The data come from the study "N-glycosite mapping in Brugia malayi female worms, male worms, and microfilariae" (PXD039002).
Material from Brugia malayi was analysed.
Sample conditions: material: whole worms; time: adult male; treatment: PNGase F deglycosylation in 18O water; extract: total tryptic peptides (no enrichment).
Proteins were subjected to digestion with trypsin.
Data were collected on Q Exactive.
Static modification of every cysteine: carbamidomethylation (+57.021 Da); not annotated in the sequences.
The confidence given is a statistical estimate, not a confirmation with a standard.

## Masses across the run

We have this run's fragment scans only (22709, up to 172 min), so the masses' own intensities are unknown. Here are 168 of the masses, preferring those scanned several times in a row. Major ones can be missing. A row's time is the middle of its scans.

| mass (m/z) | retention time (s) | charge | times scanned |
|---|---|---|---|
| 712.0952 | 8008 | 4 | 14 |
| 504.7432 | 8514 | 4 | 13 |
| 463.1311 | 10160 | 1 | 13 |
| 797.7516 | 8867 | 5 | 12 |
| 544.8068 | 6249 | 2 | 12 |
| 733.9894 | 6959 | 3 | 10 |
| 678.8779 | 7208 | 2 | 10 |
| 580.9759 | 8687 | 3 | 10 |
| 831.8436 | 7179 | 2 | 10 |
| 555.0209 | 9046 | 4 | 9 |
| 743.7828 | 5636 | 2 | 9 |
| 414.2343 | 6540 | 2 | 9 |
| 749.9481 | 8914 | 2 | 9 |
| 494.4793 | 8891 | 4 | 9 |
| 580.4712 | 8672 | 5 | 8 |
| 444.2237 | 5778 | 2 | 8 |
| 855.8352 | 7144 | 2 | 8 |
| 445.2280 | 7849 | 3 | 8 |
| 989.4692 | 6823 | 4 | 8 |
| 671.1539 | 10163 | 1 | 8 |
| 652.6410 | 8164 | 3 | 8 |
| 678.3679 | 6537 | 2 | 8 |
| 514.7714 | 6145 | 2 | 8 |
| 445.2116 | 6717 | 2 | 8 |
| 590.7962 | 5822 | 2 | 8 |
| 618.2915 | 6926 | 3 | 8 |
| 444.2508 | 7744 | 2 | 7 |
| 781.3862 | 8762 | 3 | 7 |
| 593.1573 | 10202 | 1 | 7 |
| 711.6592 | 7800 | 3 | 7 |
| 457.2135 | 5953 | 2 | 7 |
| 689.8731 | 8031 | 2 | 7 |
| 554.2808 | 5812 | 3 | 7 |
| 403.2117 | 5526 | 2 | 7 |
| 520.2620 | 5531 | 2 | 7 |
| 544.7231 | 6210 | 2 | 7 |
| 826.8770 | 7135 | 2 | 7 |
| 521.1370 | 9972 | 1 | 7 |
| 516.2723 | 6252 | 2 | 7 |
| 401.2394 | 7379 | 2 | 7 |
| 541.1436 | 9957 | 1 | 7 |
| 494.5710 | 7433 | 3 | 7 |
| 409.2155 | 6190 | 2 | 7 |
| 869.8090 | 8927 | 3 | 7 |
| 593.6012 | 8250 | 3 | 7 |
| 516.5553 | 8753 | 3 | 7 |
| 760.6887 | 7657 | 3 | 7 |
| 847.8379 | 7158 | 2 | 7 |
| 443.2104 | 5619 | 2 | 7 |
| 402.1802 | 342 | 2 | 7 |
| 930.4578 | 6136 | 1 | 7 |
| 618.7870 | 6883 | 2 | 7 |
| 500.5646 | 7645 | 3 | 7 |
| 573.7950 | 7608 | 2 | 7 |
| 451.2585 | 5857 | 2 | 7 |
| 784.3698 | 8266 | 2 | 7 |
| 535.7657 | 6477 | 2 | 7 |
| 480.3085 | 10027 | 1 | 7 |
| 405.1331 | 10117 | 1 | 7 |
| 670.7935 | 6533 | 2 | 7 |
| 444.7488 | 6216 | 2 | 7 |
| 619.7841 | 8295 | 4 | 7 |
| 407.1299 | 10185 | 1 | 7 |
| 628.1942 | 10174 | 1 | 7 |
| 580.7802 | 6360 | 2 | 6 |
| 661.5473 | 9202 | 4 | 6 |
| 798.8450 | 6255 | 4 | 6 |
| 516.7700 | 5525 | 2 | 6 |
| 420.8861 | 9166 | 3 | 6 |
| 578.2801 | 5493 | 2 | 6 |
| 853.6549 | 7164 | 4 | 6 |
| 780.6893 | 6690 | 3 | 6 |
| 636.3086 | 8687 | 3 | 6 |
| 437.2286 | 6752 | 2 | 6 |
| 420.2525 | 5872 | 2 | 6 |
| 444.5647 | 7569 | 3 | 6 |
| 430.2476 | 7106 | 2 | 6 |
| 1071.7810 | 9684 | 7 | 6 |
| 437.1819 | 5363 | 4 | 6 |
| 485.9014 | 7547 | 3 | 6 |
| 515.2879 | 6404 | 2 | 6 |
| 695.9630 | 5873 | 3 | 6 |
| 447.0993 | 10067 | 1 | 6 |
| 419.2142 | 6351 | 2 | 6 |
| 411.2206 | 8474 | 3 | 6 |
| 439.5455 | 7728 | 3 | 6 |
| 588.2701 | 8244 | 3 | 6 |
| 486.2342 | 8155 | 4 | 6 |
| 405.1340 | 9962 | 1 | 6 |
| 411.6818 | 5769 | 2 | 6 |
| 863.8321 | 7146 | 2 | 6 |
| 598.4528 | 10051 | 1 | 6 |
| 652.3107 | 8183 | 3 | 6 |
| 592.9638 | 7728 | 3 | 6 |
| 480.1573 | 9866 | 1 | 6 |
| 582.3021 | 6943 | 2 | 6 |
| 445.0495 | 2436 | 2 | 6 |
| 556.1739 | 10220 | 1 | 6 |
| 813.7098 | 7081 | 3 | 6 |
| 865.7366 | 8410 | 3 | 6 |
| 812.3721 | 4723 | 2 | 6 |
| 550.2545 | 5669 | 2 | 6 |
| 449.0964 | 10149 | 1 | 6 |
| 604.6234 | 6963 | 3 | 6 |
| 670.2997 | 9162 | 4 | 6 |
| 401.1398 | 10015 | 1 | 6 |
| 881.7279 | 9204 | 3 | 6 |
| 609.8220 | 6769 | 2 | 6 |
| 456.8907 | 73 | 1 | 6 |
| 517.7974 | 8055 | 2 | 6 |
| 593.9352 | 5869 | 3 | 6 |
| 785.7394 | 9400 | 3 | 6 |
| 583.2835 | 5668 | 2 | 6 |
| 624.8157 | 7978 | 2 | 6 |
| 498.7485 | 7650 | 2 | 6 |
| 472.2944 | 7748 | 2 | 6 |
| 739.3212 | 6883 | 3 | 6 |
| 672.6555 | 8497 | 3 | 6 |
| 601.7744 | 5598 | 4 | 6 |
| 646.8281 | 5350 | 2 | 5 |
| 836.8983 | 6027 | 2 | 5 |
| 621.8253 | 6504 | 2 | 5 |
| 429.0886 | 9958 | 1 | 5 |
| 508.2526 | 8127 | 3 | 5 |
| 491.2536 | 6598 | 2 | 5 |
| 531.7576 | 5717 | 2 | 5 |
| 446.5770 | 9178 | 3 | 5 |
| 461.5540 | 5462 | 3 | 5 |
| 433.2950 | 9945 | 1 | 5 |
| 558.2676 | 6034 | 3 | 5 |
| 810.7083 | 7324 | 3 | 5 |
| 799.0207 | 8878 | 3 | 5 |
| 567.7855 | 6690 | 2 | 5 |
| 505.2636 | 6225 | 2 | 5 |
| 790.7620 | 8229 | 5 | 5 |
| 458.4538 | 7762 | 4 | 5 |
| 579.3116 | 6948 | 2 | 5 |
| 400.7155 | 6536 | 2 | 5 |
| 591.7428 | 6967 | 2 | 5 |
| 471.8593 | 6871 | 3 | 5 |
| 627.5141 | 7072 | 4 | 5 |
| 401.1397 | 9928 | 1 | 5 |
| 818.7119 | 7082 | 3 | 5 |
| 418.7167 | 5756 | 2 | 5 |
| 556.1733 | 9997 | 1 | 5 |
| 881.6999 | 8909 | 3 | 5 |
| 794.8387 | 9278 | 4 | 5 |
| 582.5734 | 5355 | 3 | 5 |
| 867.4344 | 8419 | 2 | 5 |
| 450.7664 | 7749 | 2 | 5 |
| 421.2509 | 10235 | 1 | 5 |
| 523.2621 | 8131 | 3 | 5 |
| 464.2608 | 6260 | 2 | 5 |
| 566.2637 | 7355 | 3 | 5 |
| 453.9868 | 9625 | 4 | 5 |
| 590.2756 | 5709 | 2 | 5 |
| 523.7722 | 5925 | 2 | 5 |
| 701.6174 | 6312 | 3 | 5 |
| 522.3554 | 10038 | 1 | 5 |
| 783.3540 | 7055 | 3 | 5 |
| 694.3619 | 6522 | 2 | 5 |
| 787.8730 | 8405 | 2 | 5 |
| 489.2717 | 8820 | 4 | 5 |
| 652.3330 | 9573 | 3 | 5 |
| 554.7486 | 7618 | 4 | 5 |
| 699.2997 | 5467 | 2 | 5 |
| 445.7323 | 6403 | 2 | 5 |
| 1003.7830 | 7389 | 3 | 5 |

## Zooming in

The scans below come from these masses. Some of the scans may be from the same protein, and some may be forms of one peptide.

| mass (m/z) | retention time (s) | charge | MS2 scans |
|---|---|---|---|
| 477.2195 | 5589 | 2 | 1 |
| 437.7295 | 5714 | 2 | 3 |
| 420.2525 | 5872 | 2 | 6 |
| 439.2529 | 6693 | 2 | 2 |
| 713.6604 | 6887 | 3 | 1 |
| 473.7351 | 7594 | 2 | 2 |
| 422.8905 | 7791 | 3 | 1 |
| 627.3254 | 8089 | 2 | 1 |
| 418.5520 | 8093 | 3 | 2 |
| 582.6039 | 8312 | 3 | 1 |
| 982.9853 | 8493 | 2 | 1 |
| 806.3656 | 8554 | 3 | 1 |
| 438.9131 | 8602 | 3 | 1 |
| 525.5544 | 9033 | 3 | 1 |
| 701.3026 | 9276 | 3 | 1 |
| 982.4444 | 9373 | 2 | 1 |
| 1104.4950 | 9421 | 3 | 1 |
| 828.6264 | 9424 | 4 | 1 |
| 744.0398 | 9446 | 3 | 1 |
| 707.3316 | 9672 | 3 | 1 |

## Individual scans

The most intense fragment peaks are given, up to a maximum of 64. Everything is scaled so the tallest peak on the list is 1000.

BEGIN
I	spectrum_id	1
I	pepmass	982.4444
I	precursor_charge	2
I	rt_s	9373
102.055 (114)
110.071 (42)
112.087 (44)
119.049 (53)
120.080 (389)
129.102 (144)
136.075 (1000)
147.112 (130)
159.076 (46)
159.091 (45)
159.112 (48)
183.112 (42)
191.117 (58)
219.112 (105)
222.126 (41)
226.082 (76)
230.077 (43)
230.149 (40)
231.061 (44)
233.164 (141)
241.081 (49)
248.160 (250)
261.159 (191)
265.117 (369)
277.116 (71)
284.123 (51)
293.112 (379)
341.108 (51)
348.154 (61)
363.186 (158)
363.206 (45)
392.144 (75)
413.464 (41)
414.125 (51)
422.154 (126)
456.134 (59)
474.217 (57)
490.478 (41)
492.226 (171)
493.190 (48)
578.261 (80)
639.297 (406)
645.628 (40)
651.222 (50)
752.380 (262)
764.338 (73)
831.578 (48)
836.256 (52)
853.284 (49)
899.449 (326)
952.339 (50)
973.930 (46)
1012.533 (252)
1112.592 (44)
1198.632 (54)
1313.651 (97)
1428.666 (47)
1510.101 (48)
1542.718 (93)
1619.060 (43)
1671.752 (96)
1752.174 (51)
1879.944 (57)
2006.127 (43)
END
Interpretation: YEENDDSVLFLFEDTK
Posterior probability: 0.99
Alternatives: -
From: DNA sliding clamp PCNA (Bm13877, A0A1P6C7S2)
Marked peaks: imm. E at 102.06, imm. F at 120.08, y1-H2O at 129.10, imm. Y at 136.08, y1 at 147.11, ND internal at 230.08, y2-H2O at 230.15, DD internal at 231.06, LF-CO internal at 233.16, y2 at 248.16, LF internal at 261.16, a2 at 265.12, FE internal at 277.12, b2 at 293.11, y3 at 363.19, FED internal at 392.14, b3 at 422.15, y4-H2O at 474.22, y4 at 492.23, FEDT internal at 493.19, y5 at 639.30, b5 at 651.22, y6 at 752.38, b7-NH3 at 836.26, b7 at 853.28, y7 at 899.45, b8 at 952.34, precursor-NH3++ at 973.93, y8 at 1012.53, y10 at 1198.63, y11 at 1313.65, y12 at 1428.67, y13 at 1542.72, y14 at 1671.75

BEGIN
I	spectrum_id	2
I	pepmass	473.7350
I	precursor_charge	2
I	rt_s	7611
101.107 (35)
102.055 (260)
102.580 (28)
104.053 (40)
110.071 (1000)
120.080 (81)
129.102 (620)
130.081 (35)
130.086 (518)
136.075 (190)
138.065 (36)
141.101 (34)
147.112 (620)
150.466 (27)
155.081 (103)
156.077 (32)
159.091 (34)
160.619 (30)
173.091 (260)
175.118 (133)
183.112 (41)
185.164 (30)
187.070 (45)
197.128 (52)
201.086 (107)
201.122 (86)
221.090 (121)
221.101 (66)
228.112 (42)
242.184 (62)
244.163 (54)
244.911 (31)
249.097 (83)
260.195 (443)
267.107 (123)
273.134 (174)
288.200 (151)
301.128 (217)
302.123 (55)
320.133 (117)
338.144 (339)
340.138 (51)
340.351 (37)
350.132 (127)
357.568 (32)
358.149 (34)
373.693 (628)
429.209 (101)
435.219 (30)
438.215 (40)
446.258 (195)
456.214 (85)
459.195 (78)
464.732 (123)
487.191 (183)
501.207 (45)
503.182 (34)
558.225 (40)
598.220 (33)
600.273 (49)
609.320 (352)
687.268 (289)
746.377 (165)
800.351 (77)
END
Interpretation: AEHYGEIK
Posterior probability: 0.99
Alternatives: -
From: Bm2195, isoform a (Bm2196, A0A1P6BTH6)
Marked peaks: imm. K at 101.11, imm. E at 102.06, imm. H at 110.07, y1-H2O at 129.10, y1-NH3 at 130.09, imm. Y at 136.08, y1 at 147.11, a2 at 173.09, GE internal at 187.07, b2 at 201.09, YG internal at 221.09, y2-H2O at 242.18, EH-H2O internal at 249.10, y2 at 260.20, EH internal at 267.11, HY-CO internal at 273.13, HY internal at 301.13, b3-H2O at 320.13, b3 at 338.14, YGE internal at 350.13, HYG internal at 358.15, y6++ at 373.69, y7-H2O++ at 429.21, y7++ at 438.22, y4 at 446.26, precursor-H2O++ at 464.73, EHYG internal at 487.19, b4 at 501.21, b5 at 558.23, y5 at 609.32, b6 at 687.27, y6 at 746.38, b7 at 800.35

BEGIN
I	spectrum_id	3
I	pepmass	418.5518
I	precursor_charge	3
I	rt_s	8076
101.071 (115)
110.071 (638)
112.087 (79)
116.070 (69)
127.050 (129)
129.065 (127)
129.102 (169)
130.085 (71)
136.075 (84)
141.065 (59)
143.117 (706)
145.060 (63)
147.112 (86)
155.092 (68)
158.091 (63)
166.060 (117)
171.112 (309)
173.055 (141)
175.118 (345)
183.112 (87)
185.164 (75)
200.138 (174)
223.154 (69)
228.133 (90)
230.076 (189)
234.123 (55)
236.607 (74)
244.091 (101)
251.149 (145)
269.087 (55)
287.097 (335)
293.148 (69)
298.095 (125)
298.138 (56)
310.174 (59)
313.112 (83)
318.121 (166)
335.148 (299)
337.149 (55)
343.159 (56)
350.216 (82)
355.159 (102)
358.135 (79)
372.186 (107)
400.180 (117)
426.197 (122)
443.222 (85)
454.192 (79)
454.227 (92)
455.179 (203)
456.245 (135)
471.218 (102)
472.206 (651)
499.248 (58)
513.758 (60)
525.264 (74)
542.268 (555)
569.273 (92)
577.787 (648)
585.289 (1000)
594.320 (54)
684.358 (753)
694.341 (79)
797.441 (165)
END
Interpretation: VAGDNLVIHCR
Posterior probability: 0.99
Alternatives: -
From: Bm2195, isoform a (Bm2196, A0A1P6BTH6)
Marked peaks: AG-CO internal at 101.07, imm. H at 110.07, imm. R-NH3 at 112.09, AG internal at 129.07, a2 at 143.12, GD-CO internal at 145.06, y1-NH3 at 158.09, b2 at 171.11, GD internal at 173.06, y1 at 175.12, a3 at 200.14, IH-CO internal at 223.15, b3 at 228.13, DN internal at 230.08, y3++ at 236.61, AGD internal at 244.09, IH internal at 251.15, GDN internal at 287.10, y4++ at 293.15, HC internal at 298.10, y2-NH3 at 318.12, y2 at 335.15, b4 at 343.16, VIH internal at 350.22, AGDN internal at 358.14, GDNL internal at 400.18, y3-NH3 at 455.18, y7++ at 456.25, y3 at 472.21, y8++ at 513.76, y9++ at 542.27, y10-NH3++ at 569.27, y10++ at 577.79, y4 at 585.29, y5 at 684.36, y6 at 797.44

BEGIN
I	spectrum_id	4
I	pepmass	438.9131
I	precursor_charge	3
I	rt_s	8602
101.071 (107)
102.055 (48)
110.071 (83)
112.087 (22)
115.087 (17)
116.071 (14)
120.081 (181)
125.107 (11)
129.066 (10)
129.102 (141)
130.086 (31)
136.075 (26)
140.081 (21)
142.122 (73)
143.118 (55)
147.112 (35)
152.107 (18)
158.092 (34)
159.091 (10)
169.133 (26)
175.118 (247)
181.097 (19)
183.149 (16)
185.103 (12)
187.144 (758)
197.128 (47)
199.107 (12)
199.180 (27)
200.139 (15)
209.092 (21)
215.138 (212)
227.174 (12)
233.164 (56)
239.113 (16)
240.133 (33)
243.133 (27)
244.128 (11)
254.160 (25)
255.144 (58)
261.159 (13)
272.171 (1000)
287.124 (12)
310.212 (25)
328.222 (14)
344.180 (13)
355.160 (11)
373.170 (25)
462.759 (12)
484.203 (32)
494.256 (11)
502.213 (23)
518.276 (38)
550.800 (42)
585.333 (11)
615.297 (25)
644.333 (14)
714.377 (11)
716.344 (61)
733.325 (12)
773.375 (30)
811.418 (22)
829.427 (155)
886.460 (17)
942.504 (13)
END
Interpretation: TLLTLEEKDPR
Posterior probability: 0.99
Alternatives: -
From: Small ribosomal subunit protein uS4 (bma-rps-9, A0A0K0J025)
Marked peaks: imm. E at 102.06, imm. R-NH3 at 112.09, y1-NH3 at 158.09, y1 at 175.12, a2 at 187.14, b2-H2O at 197.13, LL-CO internal at 199.18, b2 at 215.14, LL internal at 227.17, LE internal at 243.13, KD internal at 244.13, y2-H2O at 254.16, y2-NH3 at 255.14, y2 at 272.17, b3-H2O at 310.21, b3 at 328.22, TLE internal at 344.18, EKD-H2O internal at 355.16, EKD internal at 373.17, y8++ at 494.26, EEKD internal at 502.21, y9++ at 550.80, y5 at 644.33, y6 at 773.38, y7 at 886.46

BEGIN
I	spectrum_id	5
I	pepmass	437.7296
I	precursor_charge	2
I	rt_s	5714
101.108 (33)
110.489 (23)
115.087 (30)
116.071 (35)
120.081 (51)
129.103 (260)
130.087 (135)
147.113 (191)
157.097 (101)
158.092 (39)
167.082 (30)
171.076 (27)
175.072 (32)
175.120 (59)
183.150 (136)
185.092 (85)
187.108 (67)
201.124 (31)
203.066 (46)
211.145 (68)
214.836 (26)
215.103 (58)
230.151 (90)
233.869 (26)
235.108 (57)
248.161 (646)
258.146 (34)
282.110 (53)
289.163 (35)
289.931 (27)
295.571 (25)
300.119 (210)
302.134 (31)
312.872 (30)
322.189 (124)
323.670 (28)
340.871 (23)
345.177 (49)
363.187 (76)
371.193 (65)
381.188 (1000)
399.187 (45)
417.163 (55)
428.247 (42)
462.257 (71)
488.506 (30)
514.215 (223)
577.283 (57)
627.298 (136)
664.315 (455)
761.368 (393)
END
Interpretation: LPSDVDTK
Posterior probability: 0.99
Alternatives: -
From: Bm2195, isoform a (Bm2196, A0A1P6BTH6)
Marked peaks: imm. K at 101.11, y1-H2O at 129.10, y1-NH3 at 130.09, y1 at 147.11, PS-CO internal at 157.10, PS-H2O internal at 167.08, SD-CO internal at 175.07, a2 at 183.15, PS internal at 185.09, DV-CO internal at 187.11, SD internal at 203.07, b2 at 211.15, DV internal at 215.10, y2-H2O at 230.15, y2 at 248.16, PSD-H2O internal at 282.11, PSD internal at 300.12, SDV internal at 302.13, y3-H2O at 345.18, y3 at 363.19, y7++ at 381.19, PSDV internal at 399.19, SDVD internal at 417.16, y4 at 462.26, PSDVD internal at 514.22, y5 at 577.28, b6 at 627.30, y6 at 664.32, y7 at 761.37

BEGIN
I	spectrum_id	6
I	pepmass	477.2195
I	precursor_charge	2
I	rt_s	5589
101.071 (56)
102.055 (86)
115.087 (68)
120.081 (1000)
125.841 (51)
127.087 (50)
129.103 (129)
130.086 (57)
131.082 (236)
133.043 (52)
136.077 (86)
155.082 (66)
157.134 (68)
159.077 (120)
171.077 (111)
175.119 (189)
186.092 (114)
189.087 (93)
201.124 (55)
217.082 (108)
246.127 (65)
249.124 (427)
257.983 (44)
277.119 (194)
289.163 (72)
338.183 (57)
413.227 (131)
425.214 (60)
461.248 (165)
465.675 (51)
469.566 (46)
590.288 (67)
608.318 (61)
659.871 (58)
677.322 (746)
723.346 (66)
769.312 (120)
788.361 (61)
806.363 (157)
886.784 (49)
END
Interpretation: FESEATNR
Posterior probability: 0.99
Alternatives: -
From: Coatomer subunit beta (Bma-copb-1, A0A1P6BLV5)
Marked peaks: imm. E at 102.06, imm. F at 120.08, y1 at 175.12, ES-CO internal at 189.09, ES internal at 217.08, a2 at 249.12, b2 at 277.12, y2 at 289.16, y4 at 461.25, y5 at 590.29, y6 at 677.32, y7-H2O at 788.36, y7 at 806.36

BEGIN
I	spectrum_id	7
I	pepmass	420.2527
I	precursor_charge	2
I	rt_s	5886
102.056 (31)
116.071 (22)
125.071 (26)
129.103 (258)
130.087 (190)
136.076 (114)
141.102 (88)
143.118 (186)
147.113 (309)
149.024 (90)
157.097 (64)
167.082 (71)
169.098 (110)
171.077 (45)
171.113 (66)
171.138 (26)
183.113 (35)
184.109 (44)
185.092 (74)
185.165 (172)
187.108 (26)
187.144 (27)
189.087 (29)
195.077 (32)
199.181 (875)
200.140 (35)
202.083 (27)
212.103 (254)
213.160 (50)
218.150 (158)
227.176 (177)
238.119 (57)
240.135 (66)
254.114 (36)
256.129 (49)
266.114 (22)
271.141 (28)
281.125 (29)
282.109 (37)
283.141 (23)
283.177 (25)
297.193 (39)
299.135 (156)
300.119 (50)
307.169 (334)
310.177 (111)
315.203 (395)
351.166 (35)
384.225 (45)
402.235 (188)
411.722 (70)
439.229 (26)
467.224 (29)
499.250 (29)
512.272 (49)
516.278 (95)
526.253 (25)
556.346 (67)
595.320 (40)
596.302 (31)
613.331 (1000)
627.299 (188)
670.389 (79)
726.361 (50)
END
Interpretation: LIPNTGPK
Posterior probability: 0.95
Alternatives: -
From: Bm9223 (Bm9223, A0A0K0JYI8)
Marked peaks: y1-H2O at 129.10, y1-NH3 at 130.09, y1 at 147.11, PN-CO internal at 184.11, a2 at 199.18, PN internal at 212.10, b2 at 227.18, TGP-H2O internal at 238.12, TGP internal at 256.13, y3-H2O at 283.18, y6++ at 307.17, y4-H2O at 384.23, y4 at 402.24, PNTGP internal at 467.22, y5-NH3 at 499.25, y5 at 516.28, y6-H2O at 595.32, y6-NH3 at 596.30, y6 at 613.33

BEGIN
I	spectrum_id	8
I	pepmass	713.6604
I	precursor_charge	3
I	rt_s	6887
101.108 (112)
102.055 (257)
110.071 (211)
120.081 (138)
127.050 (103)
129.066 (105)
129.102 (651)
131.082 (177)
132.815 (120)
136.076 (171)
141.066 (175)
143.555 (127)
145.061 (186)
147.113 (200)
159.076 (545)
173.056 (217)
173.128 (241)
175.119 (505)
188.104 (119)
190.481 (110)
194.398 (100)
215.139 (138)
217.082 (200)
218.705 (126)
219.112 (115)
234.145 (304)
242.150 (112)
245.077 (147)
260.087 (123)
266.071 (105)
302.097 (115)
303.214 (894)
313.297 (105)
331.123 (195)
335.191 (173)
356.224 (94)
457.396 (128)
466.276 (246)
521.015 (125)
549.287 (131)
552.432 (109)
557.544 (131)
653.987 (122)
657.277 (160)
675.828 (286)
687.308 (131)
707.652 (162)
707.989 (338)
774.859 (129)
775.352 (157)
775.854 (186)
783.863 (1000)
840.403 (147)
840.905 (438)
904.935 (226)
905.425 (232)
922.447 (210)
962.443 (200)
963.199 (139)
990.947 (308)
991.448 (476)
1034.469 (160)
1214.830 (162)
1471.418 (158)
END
Interpretation: ASGDEITDGKNENSTADVTSK
Posterior probability: 0.99
Alternatives: -
From: Coatomer subunit beta (Bma-copb-1, A0A1P6BLV5)
Marked peaks: imm. K at 101.11, imm. E at 102.06, SG-H2O internal at 127.05, y1-H2O at 129.10, a2 at 131.08, b2-H2O at 141.07, SG internal at 145.06, y1 at 147.11, b2 at 159.08, GD internal at 173.06, a3 at 188.10, IT internal at 215.14, TD internal at 217.08, y2 at 234.15, DE internal at 245.08, SGD internal at 260.09, GDE internal at 302.10, b4 at 331.12, y3 at 335.19, y5 at 549.29, b13-H2O++ at 657.28, y13++ at 675.83, precursor-H2O+++ at 707.65, precursor-NH3+++ at 707.99, y15-H2O++ at 774.86, y15-NH3++ at 775.35, y15-NH3++ isotope at 775.85, y15++ at 783.86, y16++ at 840.40, y17++ at 904.94, y9-NH3 at 905.43, y9 at 922.45, y18++ at 962.44, y19++ at 990.95, y19++ isotope at 991.45, y20++ at 1034.47

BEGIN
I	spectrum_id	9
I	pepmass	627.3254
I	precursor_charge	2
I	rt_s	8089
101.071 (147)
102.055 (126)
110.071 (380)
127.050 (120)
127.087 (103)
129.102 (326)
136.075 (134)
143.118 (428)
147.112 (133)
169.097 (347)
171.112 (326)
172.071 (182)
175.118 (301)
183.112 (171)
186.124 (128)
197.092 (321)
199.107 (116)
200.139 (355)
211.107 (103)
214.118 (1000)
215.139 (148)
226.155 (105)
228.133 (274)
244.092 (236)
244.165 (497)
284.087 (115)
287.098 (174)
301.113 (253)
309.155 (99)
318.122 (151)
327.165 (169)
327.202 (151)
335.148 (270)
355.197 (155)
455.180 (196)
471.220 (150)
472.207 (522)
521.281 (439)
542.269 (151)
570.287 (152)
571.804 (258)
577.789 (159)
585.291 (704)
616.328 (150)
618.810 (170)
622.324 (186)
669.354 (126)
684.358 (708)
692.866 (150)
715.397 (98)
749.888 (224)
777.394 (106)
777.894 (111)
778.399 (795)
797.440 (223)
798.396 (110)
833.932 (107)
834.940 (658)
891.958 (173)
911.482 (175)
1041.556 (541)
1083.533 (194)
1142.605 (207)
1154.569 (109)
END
The same neutral mass as scan 3, at another charge and at about the same time. Shared peaks include that scan's y1, y2, y3, y4, y5, y6, y9++ and y10++.
Interpretation: VAGDNLVIHCR
Posterior probability: 0.99
Alternatives: -
From: Bm2195, isoform a (Bm2196, A0A1P6BTH6)
Marked peaks: imm. H at 110.07, a2 at 143.12, b2 at 171.11, y1 at 175.12, a3 at 200.14, b3 at 228.13, AGD internal at 244.09, GDN internal at 287.10, y2-NH3 at 318.12, y2 at 335.15, y3-NH3 at 455.18, y3 at 472.21, y9++ at 542.27, b6 at 570.29, y10++ at 577.79, y4 at 585.29, precursor-NH3++ at 618.81, b7 at 669.35, y5 at 684.36, y6 at 797.44, y7 at 911.48, y9 at 1083.53, y10 at 1154.57
Probably co-isolated: VNLGNELTPTQVKDEPK [z=3] - y1 at 147.11, b2 at 214.12, y2 at 244.17, b3 at 327.20, y5 at 616.33, y6 at 715.40, y9 at 1041.56, y10 at 1142.61

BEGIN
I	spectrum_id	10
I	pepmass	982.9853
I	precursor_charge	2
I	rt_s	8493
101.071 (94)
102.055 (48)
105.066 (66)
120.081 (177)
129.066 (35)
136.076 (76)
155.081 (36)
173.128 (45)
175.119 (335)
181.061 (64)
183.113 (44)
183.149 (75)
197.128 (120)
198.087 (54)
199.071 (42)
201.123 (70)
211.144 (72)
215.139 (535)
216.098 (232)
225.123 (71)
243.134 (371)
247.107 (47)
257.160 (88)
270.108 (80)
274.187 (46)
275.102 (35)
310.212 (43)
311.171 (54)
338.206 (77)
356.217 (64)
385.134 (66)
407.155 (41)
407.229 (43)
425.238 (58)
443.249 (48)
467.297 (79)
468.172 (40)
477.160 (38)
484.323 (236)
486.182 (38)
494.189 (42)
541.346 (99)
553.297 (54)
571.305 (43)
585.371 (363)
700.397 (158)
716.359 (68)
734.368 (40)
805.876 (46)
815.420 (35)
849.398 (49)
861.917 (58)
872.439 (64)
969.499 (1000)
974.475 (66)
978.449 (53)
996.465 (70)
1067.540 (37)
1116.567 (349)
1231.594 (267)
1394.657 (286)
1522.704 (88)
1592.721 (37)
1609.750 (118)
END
Interpretation: no peptide assigned

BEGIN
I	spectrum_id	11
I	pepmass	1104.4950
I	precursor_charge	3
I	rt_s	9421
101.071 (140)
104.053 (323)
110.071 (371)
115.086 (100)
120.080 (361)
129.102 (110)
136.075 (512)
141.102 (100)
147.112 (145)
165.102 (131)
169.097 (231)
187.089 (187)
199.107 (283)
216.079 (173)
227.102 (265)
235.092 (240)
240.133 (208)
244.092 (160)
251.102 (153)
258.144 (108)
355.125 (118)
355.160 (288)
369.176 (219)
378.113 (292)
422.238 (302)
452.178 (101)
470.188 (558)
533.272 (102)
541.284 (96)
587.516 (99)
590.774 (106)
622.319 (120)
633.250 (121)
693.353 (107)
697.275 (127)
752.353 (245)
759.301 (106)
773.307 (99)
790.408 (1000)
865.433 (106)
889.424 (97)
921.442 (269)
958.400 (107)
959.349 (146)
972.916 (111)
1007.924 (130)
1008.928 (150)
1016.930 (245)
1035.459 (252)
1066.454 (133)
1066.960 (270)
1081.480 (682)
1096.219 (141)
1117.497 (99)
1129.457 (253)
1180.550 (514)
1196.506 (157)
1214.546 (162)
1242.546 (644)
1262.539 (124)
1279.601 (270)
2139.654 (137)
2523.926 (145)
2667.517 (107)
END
Interpretation: MMDIDSEHLGIPEQDYSAVVCMPAAEFQK
Posterior probability: 0.90
Alternatives: -
From: DNA sliding clamp PCNA (Bm13877, A0A1P6C7S2)
Marked peaks: imm. Q at 101.07, imm. M at 104.05, imm. H at 110.07, imm. F at 120.08, y1-H2O at 129.10, imm. Y at 136.08, PA-CO internal at 141.10, y1 at 147.11, PA internal at 169.10, PE-CO internal at 199.11, PE internal at 227.10, a2 at 235.09, PAA internal at 240.13, QD internal at 244.09, YS internal at 251.10, y2-NH3 at 258.14, PEQ internal at 355.16, PAAE internal at 369.18, b3 at 378.11, y3 at 422.24, PEQD internal at 470.19, y4-H2O at 533.27, y10++ at 590.77, y5 at 622.32, PEQDY internal at 633.25, y6 at 693.35, y7 at 790.41, y8 at 921.44, b8 at 959.35, b17-NH3++ at 972.92, b18-H2O++ at 1007.92, b18++ at 1016.93, y18++ at 1035.46, b19++ at 1066.45, b19++ isotope at 1066.96, y9 at 1081.48, b10 at 1129.46, y10 at 1180.55, a11 at 1214.55, b11 at 1242.55, y11 at 1279.60

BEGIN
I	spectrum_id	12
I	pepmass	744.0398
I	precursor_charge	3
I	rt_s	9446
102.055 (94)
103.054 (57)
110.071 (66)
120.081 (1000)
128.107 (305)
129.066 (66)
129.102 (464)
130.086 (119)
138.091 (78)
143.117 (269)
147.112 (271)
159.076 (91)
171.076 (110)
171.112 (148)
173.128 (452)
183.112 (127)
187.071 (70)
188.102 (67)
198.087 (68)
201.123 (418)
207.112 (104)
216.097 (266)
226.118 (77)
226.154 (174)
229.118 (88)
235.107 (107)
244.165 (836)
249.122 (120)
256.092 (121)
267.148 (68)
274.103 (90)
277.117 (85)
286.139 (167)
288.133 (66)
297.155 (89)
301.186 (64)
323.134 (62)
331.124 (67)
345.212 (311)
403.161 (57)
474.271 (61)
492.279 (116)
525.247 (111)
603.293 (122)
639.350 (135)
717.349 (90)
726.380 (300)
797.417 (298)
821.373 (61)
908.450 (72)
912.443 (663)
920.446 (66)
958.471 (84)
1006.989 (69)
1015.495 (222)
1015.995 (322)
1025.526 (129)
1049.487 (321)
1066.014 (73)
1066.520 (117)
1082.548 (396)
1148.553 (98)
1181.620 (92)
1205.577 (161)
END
Interpretation: VTNTNDKFEVGLDASFFTPK
Posterior probability: 0.99
Alternatives: -
From: Bm2195, isoform a (Bm2196, A0A1P6BTH6)
Marked peaks: imm. E at 102.06, imm. F at 120.08, y1-H2O at 129.10, y1-NH3 at 130.09, GL-CO internal at 143.12, y1 at 147.11, AS internal at 159.08, GL internal at 171.11, a2 at 173.13, b2-H2O at 183.11, DA internal at 187.07, TN-CO internal at 188.10, TN-H2O internal at 198.09, b2 at 201.12, SF-CO internal at 207.11, TN internal at 216.10, y2-H2O at 226.15, EV internal at 229.12, SF internal at 235.11, y2 at 244.17, FT internal at 249.12, DAS-H2O internal at 256.09, DAS internal at 274.10, FE internal at 277.12, EVG internal at 286.14, b3-H2O at 297.16, TND internal at 331.12, y3 at 345.21, y4-H2O at 474.27, y4 at 492.28, b9++ at 525.25, b11++ at 603.29, y5 at 639.35, b13++ at 717.35, y6 at 726.38, y7 at 797.42, y8 at 912.44, b8 at 920.45, y17++ at 958.47, y18-NH3++ at 1006.99, y18++ at 1015.50, y18++ isotope at 1016.00, y9 at 1025.53, b9 at 1049.49, y19++ at 1066.01, y19++ isotope at 1066.52, y10 at 1082.55, b10 at 1148.55, y11 at 1181.62, b11 at 1205.58

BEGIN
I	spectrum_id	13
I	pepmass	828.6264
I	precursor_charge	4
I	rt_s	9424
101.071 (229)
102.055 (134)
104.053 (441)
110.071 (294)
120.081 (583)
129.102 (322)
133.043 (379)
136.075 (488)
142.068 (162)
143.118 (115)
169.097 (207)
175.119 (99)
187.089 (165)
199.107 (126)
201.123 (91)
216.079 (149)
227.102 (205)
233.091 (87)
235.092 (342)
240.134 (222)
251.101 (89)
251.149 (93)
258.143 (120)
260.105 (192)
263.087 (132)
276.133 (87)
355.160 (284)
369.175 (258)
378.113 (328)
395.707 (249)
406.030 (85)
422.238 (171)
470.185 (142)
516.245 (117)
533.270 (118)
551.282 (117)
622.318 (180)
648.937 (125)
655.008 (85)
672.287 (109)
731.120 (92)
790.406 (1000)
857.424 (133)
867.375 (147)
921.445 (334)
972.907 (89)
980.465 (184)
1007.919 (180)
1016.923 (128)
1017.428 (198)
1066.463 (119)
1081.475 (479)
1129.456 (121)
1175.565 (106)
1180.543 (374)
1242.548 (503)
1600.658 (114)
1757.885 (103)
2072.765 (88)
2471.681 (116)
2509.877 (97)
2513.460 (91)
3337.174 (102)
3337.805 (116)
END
The same neutral mass as scan 11, at another charge and at about the same time. The peaks in common include scan 11's b18++, b19++, y3, y5, y7, y8, y9 and y10.
Interpretation: MMDIDSEHLGIPEQDYSAVVCMPAAEFQK
Posterior probability: 0.90
Alternatives: -
From: DNA sliding clamp PCNA (Bm13877, A0A1P6C7S2)
Marked peaks: imm. Q at 101.07, imm. E at 102.06, imm. M at 104.05, imm. H at 110.07, imm. F at 120.08, y1-H2O at 129.10, imm. C(cam) at 133.04, imm. Y at 136.08, PA internal at 169.10, PE-CO internal at 199.11, PE internal at 227.10, YS-H2O internal at 233.09, a2 at 235.09, PAA internal at 240.13, YS internal at 251.10, HL internal at 251.15, y2-NH3 at 258.14, VC internal at 260.11, b2 at 263.09, FQ internal at 276.13, PEQ internal at 355.16, PAAE internal at 369.18, b3 at 378.11, y7++ at 395.71, y3 at 422.24, PEQD internal at 470.19, PAAEF internal at 516.25, y4-H2O at 533.27, y4 at 551.28, y5 at 622.32, y7 at 790.41, y8 at 921.45, b17-NH3++ at 972.91, b18-H2O++ at 1007.92, b18++ at 1016.92, b18++ isotope at 1017.43, b19++ at 1066.46, y9 at 1081.48, b10 at 1129.46, y10 at 1180.54, b11 at 1242.55

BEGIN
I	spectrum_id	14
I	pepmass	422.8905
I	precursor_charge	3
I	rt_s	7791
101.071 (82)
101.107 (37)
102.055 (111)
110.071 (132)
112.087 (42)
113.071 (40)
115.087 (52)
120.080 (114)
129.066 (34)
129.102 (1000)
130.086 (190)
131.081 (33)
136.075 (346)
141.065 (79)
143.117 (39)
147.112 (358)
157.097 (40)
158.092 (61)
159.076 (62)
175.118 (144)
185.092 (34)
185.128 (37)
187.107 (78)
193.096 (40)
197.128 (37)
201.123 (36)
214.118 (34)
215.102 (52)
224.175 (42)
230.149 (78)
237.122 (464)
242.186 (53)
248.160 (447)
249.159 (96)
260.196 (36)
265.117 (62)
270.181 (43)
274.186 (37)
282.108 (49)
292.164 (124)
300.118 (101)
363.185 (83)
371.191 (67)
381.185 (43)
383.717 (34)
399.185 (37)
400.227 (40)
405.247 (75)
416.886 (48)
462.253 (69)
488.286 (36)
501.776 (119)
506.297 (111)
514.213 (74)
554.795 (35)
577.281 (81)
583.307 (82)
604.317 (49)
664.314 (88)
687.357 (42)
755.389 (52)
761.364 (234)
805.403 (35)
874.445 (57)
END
Compared with scan 5, the neutral mass is about 392.21 Da heavier. The peaks in common include scan 5's y1, y2, y3, y4, y5, y6, y7 and y7++.
Interpretation: TYKLPSDVDTK
Posterior probability: 0.99
Alternatives: -
From: Bm2195, isoform a (Bm2196, A0A1P6BTH6)
Marked peaks: imm. K at 101.11, y1-H2O at 129.10, y1-NH3 at 130.09, imm. Y at 136.08, y1 at 147.11, PS-CO internal at 157.10, PS internal at 185.09, DV-CO internal at 187.11, DV internal at 215.10, y2-H2O at 230.15, a2 at 237.12, KL internal at 242.19, y2 at 248.16, b2 at 265.12, PSD-H2O internal at 282.11, YK internal at 292.16, PSD internal at 300.12, y3 at 363.19, y7++ at 381.19, PSDV internal at 399.19, YKL internal at 405.25, precursor-H2O+++ at 416.89, y4 at 462.25, b4-H2O at 488.29, y9++ at 501.78, b4 at 506.30, PSDVD internal at 514.21, y5 at 577.28, y10++ at 583.31, y6 at 664.31, y7 at 761.36, b7 at 805.40, y8 at 874.45

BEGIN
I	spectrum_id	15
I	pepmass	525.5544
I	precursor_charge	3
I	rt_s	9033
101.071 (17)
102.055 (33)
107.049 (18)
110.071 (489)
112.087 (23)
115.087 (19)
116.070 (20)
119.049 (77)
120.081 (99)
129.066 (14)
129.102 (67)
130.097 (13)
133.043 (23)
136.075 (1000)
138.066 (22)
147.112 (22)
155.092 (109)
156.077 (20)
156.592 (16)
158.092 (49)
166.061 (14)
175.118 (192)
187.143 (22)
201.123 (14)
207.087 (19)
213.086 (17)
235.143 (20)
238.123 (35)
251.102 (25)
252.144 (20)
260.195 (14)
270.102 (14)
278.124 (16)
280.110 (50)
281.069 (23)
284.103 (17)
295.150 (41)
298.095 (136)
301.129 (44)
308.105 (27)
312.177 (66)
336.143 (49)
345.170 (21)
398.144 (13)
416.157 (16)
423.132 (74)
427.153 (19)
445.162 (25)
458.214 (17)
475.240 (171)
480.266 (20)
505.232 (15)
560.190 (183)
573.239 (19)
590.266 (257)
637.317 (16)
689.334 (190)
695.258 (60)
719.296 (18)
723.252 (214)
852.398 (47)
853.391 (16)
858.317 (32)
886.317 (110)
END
Interpretation: HCFDYYVDYHR
Posterior probability: 0.99
Alternatives: -
From: Bm7068 (bma-cox-6b, A0A0H5S5D7)
Marked peaks: imm. H at 110.07, imm. R-NH3 at 112.09, imm. F at 120.08, imm. C(cam) at 133.04, imm. Y at 136.08, y2++ at 156.59, y1-NH3 at 158.09, y1 at 175.12, y3++ at 238.12, a2 at 270.10, CF-CO internal at 280.11, y2-NH3 at 295.15, b2 at 298.10, YH internal at 301.13, CF internal at 308.11, y2 at 312.18, y5++ at 345.17, DYH internal at 416.16, CFD internal at 423.13, b3-H2O at 427.15, b3 at 445.16, y3-NH3 at 458.21, y3 at 475.24, b4 at 560.19, y4-NH3 at 573.24, y4 at 590.27, y5 at 689.33, a5 at 695.26, y10++ at 719.30, b5 at 723.25, y6 at 852.40, a6 at 858.32, b6 at 886.32

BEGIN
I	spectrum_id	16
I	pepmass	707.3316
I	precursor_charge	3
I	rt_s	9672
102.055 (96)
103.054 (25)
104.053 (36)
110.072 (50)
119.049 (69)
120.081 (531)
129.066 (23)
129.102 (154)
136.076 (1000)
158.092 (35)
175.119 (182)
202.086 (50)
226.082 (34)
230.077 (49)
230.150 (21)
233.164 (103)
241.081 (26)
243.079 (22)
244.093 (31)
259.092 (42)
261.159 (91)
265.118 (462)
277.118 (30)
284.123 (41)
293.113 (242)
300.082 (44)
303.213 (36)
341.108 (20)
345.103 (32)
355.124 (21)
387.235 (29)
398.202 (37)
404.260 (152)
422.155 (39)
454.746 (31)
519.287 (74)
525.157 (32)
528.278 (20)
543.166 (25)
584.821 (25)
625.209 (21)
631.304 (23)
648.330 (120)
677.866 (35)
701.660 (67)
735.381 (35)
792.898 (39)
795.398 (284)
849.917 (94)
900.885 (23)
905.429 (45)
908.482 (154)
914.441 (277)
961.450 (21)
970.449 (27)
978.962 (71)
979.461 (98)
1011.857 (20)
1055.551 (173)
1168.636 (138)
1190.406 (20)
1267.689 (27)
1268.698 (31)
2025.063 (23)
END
Compared with scan 1, this peptide measures about 156.10 Da heavier. Recurring here: scan 1's b2 and b3. Moved by the same mass: that scan's y1 to 303.21 (y2 here), y2 to 404.26 (y3 here), y3 to 519.29 (y4 here), y4 to 648.33 (y5 here), y5 to 795.40 (y6 here).
Interpretation: YEENDDSVLFLFEDTKR
Posterior probability: 0.99
Alternatives: -
From: DNA sliding clamp PCNA (Bm13877, A0A1P6C7S2)
Marked peaks: imm. E at 102.06, imm. F at 120.08, imm. Y at 136.08, y1-NH3 at 158.09, y1 at 175.12, EN-H2O internal at 226.08, ND internal at 230.08, TK internal at 230.15, LF-CO internal at 233.16, EE-H2O internal at 241.08, EN internal at 244.09, EE internal at 259.09, LF internal at 261.16, a2 at 265.12, FE internal at 277.12, b2 at 293.11, y2 at 303.21, NDD internal at 345.10, y3-NH3 at 387.24, y6++ at 398.20, y3 at 404.26, b3 at 422.16, y7++ at 454.75, y4 at 519.29, y8++ at 528.28, y9++ at 584.82, y5-NH3 at 631.30, y5 at 648.33, y11++ at 677.87, precursor-NH3+++ at 701.66, y12++ at 735.38, y13++ at 792.90, y6 at 795.40, y14++ at 849.92, y15-H2O++ at 905.43, y7 at 908.48, y15++ at 914.44, y16-NH3++ at 970.45, y16++ at 978.96, y16++ isotope at 979.46, y8 at 1055.55, y9 at 1168.64

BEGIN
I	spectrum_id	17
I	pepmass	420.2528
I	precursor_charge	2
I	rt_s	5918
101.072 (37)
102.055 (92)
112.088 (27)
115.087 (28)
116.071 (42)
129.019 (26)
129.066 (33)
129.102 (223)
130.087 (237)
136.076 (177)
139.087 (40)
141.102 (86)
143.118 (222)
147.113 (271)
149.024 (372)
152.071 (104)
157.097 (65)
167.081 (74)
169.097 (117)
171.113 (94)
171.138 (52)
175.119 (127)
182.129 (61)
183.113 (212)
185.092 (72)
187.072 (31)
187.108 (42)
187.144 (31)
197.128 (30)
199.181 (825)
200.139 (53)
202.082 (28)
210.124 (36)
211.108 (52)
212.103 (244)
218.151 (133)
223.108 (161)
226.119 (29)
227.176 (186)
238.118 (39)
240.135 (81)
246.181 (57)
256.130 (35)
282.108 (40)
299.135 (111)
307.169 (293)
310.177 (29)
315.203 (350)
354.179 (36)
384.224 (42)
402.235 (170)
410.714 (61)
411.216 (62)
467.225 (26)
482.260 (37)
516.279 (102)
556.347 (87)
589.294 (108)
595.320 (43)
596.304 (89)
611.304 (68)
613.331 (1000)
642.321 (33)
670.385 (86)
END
Same precursor as scan 7. Shared peaks include scan 7's b2, y1, y4, y5, y6 and y6++.
Interpretation: LIPNTGPK
Posterior probability: 0.90
Alternatives: -
From: Bm9223 (Bm9223, A0A0K0JYI8)
Marked peaks: y1-H2O at 129.10, y1-NH3 at 130.09, y1 at 147.11, a2 at 199.18, PN internal at 212.10, b2 at 227.18, TGP-H2O internal at 238.12, TGP internal at 256.13, y6++ at 307.17, y4-H2O at 384.22, y4 at 402.24, PNTGP internal at 467.23, y5 at 516.28, y6-H2O at 595.32, y6-NH3 at 596.30, y6 at 613.33

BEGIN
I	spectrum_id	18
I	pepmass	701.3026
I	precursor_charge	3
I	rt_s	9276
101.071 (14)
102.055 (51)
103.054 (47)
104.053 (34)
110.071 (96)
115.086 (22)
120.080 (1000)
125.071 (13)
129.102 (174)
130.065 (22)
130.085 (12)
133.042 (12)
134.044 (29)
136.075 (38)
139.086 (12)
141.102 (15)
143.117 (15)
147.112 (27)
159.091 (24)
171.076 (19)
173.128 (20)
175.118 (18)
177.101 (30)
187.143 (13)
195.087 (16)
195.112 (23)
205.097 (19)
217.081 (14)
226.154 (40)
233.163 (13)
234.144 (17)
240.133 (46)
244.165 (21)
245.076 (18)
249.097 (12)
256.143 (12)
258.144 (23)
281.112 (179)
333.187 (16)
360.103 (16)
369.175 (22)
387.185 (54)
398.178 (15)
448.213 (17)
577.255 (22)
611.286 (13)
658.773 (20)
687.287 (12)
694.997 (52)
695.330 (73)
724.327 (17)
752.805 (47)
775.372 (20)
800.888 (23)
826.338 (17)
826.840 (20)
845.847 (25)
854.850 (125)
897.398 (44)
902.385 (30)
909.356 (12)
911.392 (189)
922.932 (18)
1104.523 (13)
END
Interpretation: KEEPKEESDEDMGFGLFD
Posterior probability: 0.90
Alternatives: -
From: Large ribosomal subunit protein P2 (Bm1_49630, A8QCH8)
Marked peaks: imm. E at 102.06, imm. M at 104.05, imm. F at 120.08, y1 at 134.04, GF-CO internal at 177.10, GF internal at 205.10, ES internal at 217.08, PK internal at 226.15, b2-H2O at 240.13, DE internal at 245.08, b2 at 258.14, y2 at 281.11, DED internal at 360.10, b3-H2O at 369.18, b3 at 387.19, b11++ at 658.77, b13++ at 752.81, b14++ at 826.34, b14++ isotope at 826.84, b15-H2O++ at 845.85, b15++ at 854.85, b16-H2O++ at 902.39, b16++ at 911.39

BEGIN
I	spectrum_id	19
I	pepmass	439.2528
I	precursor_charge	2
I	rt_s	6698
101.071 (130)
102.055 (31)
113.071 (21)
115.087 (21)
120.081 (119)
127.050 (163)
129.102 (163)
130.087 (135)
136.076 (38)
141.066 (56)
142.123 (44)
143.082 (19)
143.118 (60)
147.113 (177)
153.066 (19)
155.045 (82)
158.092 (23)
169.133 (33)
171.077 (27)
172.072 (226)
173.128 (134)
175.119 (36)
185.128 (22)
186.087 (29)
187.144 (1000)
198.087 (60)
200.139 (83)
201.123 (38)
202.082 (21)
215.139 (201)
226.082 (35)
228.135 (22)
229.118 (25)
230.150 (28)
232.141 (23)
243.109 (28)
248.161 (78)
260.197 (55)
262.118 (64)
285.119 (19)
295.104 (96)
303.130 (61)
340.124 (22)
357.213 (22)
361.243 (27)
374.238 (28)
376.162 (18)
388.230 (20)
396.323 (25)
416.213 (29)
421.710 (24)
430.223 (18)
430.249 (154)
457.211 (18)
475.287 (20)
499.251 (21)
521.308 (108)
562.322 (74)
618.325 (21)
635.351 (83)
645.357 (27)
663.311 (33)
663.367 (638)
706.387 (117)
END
Interpretation: TLTSNLTK
Posterior probability: 0.99
Alternatives: -
From: Bm2195, isoform a (Bm2196, A0A1P6BTH6)
Marked peaks: y1-H2O at 129.10, y1-NH3 at 130.09, y1 at 147.11, a2 at 187.14, NL-CO internal at 200.14, SN internal at 202.08, b2 at 215.14, NL internal at 228.14, y2-H2O at 230.15, y2 at 248.16, TSN-H2O internal at 285.12, TSN internal at 303.13, y3 at 361.24, LTSN internal at 416.21, precursor-H2O++ at 430.25, y4 at 475.29, b5-H2O at 499.25, y5 at 562.32, y6-H2O at 645.36, y6 at 663.37

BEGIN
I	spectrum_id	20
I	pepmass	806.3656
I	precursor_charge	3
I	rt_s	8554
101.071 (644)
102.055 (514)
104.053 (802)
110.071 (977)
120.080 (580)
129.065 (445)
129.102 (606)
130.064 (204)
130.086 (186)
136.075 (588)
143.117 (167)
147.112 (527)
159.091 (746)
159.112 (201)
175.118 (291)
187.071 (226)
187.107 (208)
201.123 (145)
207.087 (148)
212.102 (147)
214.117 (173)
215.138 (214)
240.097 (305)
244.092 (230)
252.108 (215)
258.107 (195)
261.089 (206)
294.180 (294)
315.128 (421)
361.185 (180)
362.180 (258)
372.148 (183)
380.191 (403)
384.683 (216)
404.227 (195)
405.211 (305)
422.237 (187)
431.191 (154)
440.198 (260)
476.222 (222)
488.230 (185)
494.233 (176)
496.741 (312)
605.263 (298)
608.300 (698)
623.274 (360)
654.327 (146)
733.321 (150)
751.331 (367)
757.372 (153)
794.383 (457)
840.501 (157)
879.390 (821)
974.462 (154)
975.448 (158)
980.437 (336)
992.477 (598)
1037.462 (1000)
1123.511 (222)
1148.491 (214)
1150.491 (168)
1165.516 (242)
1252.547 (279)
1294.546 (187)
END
Interpretation: EIHNEQQLMEQGGEWGEQFK
Posterior probability: 0.99
Alternatives: -
From: Bm3093, isoform a; Bm3093, isoform c (Bm3093, A0A1I9G6C5)
Marked peaks: imm. Q at 101.07, a1 at 102.06, imm. M at 104.05, imm. H at 110.07, imm. F at 120.08, y1-H2O at 129.10, y1-NH3 at 130.09, y1 at 147.11, imm. W at 159.09, GE internal at 187.07, a2 at 215.14, EQ-H2O internal at 240.10, NE internal at 244.09, HN internal at 252.11, EQ internal at 258.11, ME internal at 261.09, y2 at 294.18, EQG internal at 315.13, b3-H2O at 362.18, NEQ internal at 372.15, b3 at 380.19, y3-H2O at 404.23, y3-NH3 at 405.21, y3 at 422.24, b7-H2O++ at 431.19, b7++ at 440.20, b4-H2O at 476.22, b8-NH3++ at 488.23, b4 at 494.23, b8++ at 496.74, b5-H2O at 605.26, y5 at 608.30, b5 at 623.27, b6-H2O at 733.32, b6 at 751.33, y6 at 794.38, b7 at 879.39, b8-H2O at 974.46, b8-NH3 at 975.45, y8 at 980.44, b8 at 992.48, y9 at 1037.46, b9 at 1123.51, y10-NH3 at 1148.49, y10 at 1165.52, b10 at 1252.55

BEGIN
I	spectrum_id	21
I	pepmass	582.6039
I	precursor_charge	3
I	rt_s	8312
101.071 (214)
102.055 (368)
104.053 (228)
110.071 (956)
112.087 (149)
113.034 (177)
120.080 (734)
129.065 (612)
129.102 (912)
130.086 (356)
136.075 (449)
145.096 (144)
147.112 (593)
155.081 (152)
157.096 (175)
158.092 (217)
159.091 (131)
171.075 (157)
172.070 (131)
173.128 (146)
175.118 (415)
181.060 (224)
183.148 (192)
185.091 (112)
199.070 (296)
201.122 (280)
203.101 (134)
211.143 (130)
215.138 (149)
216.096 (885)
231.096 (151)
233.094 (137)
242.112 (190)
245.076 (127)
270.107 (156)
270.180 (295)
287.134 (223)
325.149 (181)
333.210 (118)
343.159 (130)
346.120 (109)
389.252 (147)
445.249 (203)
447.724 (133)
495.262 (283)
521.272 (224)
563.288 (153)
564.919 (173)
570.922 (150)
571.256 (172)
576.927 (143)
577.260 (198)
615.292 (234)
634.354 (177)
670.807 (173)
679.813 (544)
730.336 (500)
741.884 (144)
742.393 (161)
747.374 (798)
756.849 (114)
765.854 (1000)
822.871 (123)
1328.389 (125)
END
Interpretation: TNATEDDLDHLGMSVK
Posterior probability: 0.99
Alternatives: -
From: Coatomer subunit beta (Bma-copb-1, A0A1P6BLV5)
Marked peaks: imm. E at 102.06, imm. M at 104.05, imm. H at 110.07, y1-H2O at 129.10, y1-NH3 at 130.09, y1 at 147.11, b2-NH3 at 199.07, b2 at 216.10, b3-NH3 at 270.11, b3 at 287.13, y3 at 333.21, TED internal at 346.12, y5 at 521.27, precursor-NH3+++ at 576.93, precursor-NH3+++ isotope at 577.26, y11++ at 615.29, y6 at 634.35, y12-H2O++ at 670.81, y12++ at 679.81, y13++ at 730.34, y14-H2O++ at 756.85, y14++ at 765.85, y15++ at 822.87

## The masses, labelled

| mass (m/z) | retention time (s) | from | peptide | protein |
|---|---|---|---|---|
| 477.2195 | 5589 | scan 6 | FESEATNR | Bma-copb-1 |
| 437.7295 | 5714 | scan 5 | LPSDVDTK | Bm2195, isoform a (A0A1P6BTH6) |
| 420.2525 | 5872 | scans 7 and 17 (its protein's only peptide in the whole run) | LIPNTGPK | Bm9223 (A0A0K0JYI8) (rests on one peptide) |
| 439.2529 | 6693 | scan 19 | TLTSNLTK | Bm2195, isoform a (A0A1P6BTH6) |
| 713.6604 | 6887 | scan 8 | ASGDEITDGKNENSTADVTSK | Bma-copb-1 |
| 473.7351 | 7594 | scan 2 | AEHYGEIK | Bm2195, isoform a (A0A1P6BTH6) |
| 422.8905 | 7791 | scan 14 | TYKLPSDVDTK | Bm2195, isoform a (A0A1P6BTH6) |
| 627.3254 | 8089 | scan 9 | VAGDNLVIHCR | Bm2195, isoform a (A0A1P6BTH6) |
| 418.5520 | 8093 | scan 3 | VAGDNLVIHCR | Bm2195, isoform a (A0A1P6BTH6) |
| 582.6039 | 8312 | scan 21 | TNATEDDLDHLGMSVK | Bma-copb-1 |
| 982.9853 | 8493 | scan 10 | unknown | - |
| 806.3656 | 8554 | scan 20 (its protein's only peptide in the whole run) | EIHNEQQLMEQGGEWGEQFK | Bm3093, isoform a; Bm3093, isoform c (A0A1I9G6C5) (rests on one peptide) |
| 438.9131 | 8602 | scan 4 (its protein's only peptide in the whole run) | TLLTLEEKDPR | bma-rps-9 (rests on one peptide) |
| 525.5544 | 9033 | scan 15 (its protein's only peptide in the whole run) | HCFDYYVDYHR | bma-cox-6b (rests on one peptide) |
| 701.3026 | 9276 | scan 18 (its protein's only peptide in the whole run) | KEEPKEESDEDMGFGLFD | Large ribosomal subunit protein P2 (A8QCH8) (rests on one peptide) |
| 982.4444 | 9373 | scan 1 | YEENDDSVLFLFEDTK | DNA sliding clamp PCNA (A0A1P6C7S2) |
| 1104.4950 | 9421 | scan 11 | MMDIDSEHLGIPEQDYSAVVCMPAAEFQK | DNA sliding clamp PCNA (A0A1P6C7S2) |
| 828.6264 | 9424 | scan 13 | MMDIDSEHLGIPEQDYSAVVCMPAAEFQK | DNA sliding clamp PCNA (A0A1P6C7S2) |
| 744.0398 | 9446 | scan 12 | VTNTNDKFEVGLDASFFTPK | Bm2195, isoform a (A0A1P6BTH6) |
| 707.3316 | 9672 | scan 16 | YEENDDSVLFLFEDTKR | DNA sliding clamp PCNA (A0A1P6C7S2) |

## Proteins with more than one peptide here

- Scans 1, 11, 13 and 16: 3 peptides of DNA sliding clamp PCNA (Bm13877, A0A1P6C7S2). These scans cover residues 92-108 and 118-146 of its 264 residues.
- Scans 2, 3, 5, 9, 12, 14 and 19: 6 peptides of Bm2195, isoform a (Bm2196, A0A1P6BTH6). These scans cover residues 69-88, 94-104, 109-116 and 122-140 of its 152 residues.
- Scans 6, 8 and 21: 3 peptides of Coatomer subunit beta (Bma-copb-1, A0A1P6BLV5). These scans cover residues 496-516, 609-624 and 658-665 of its 969 residues.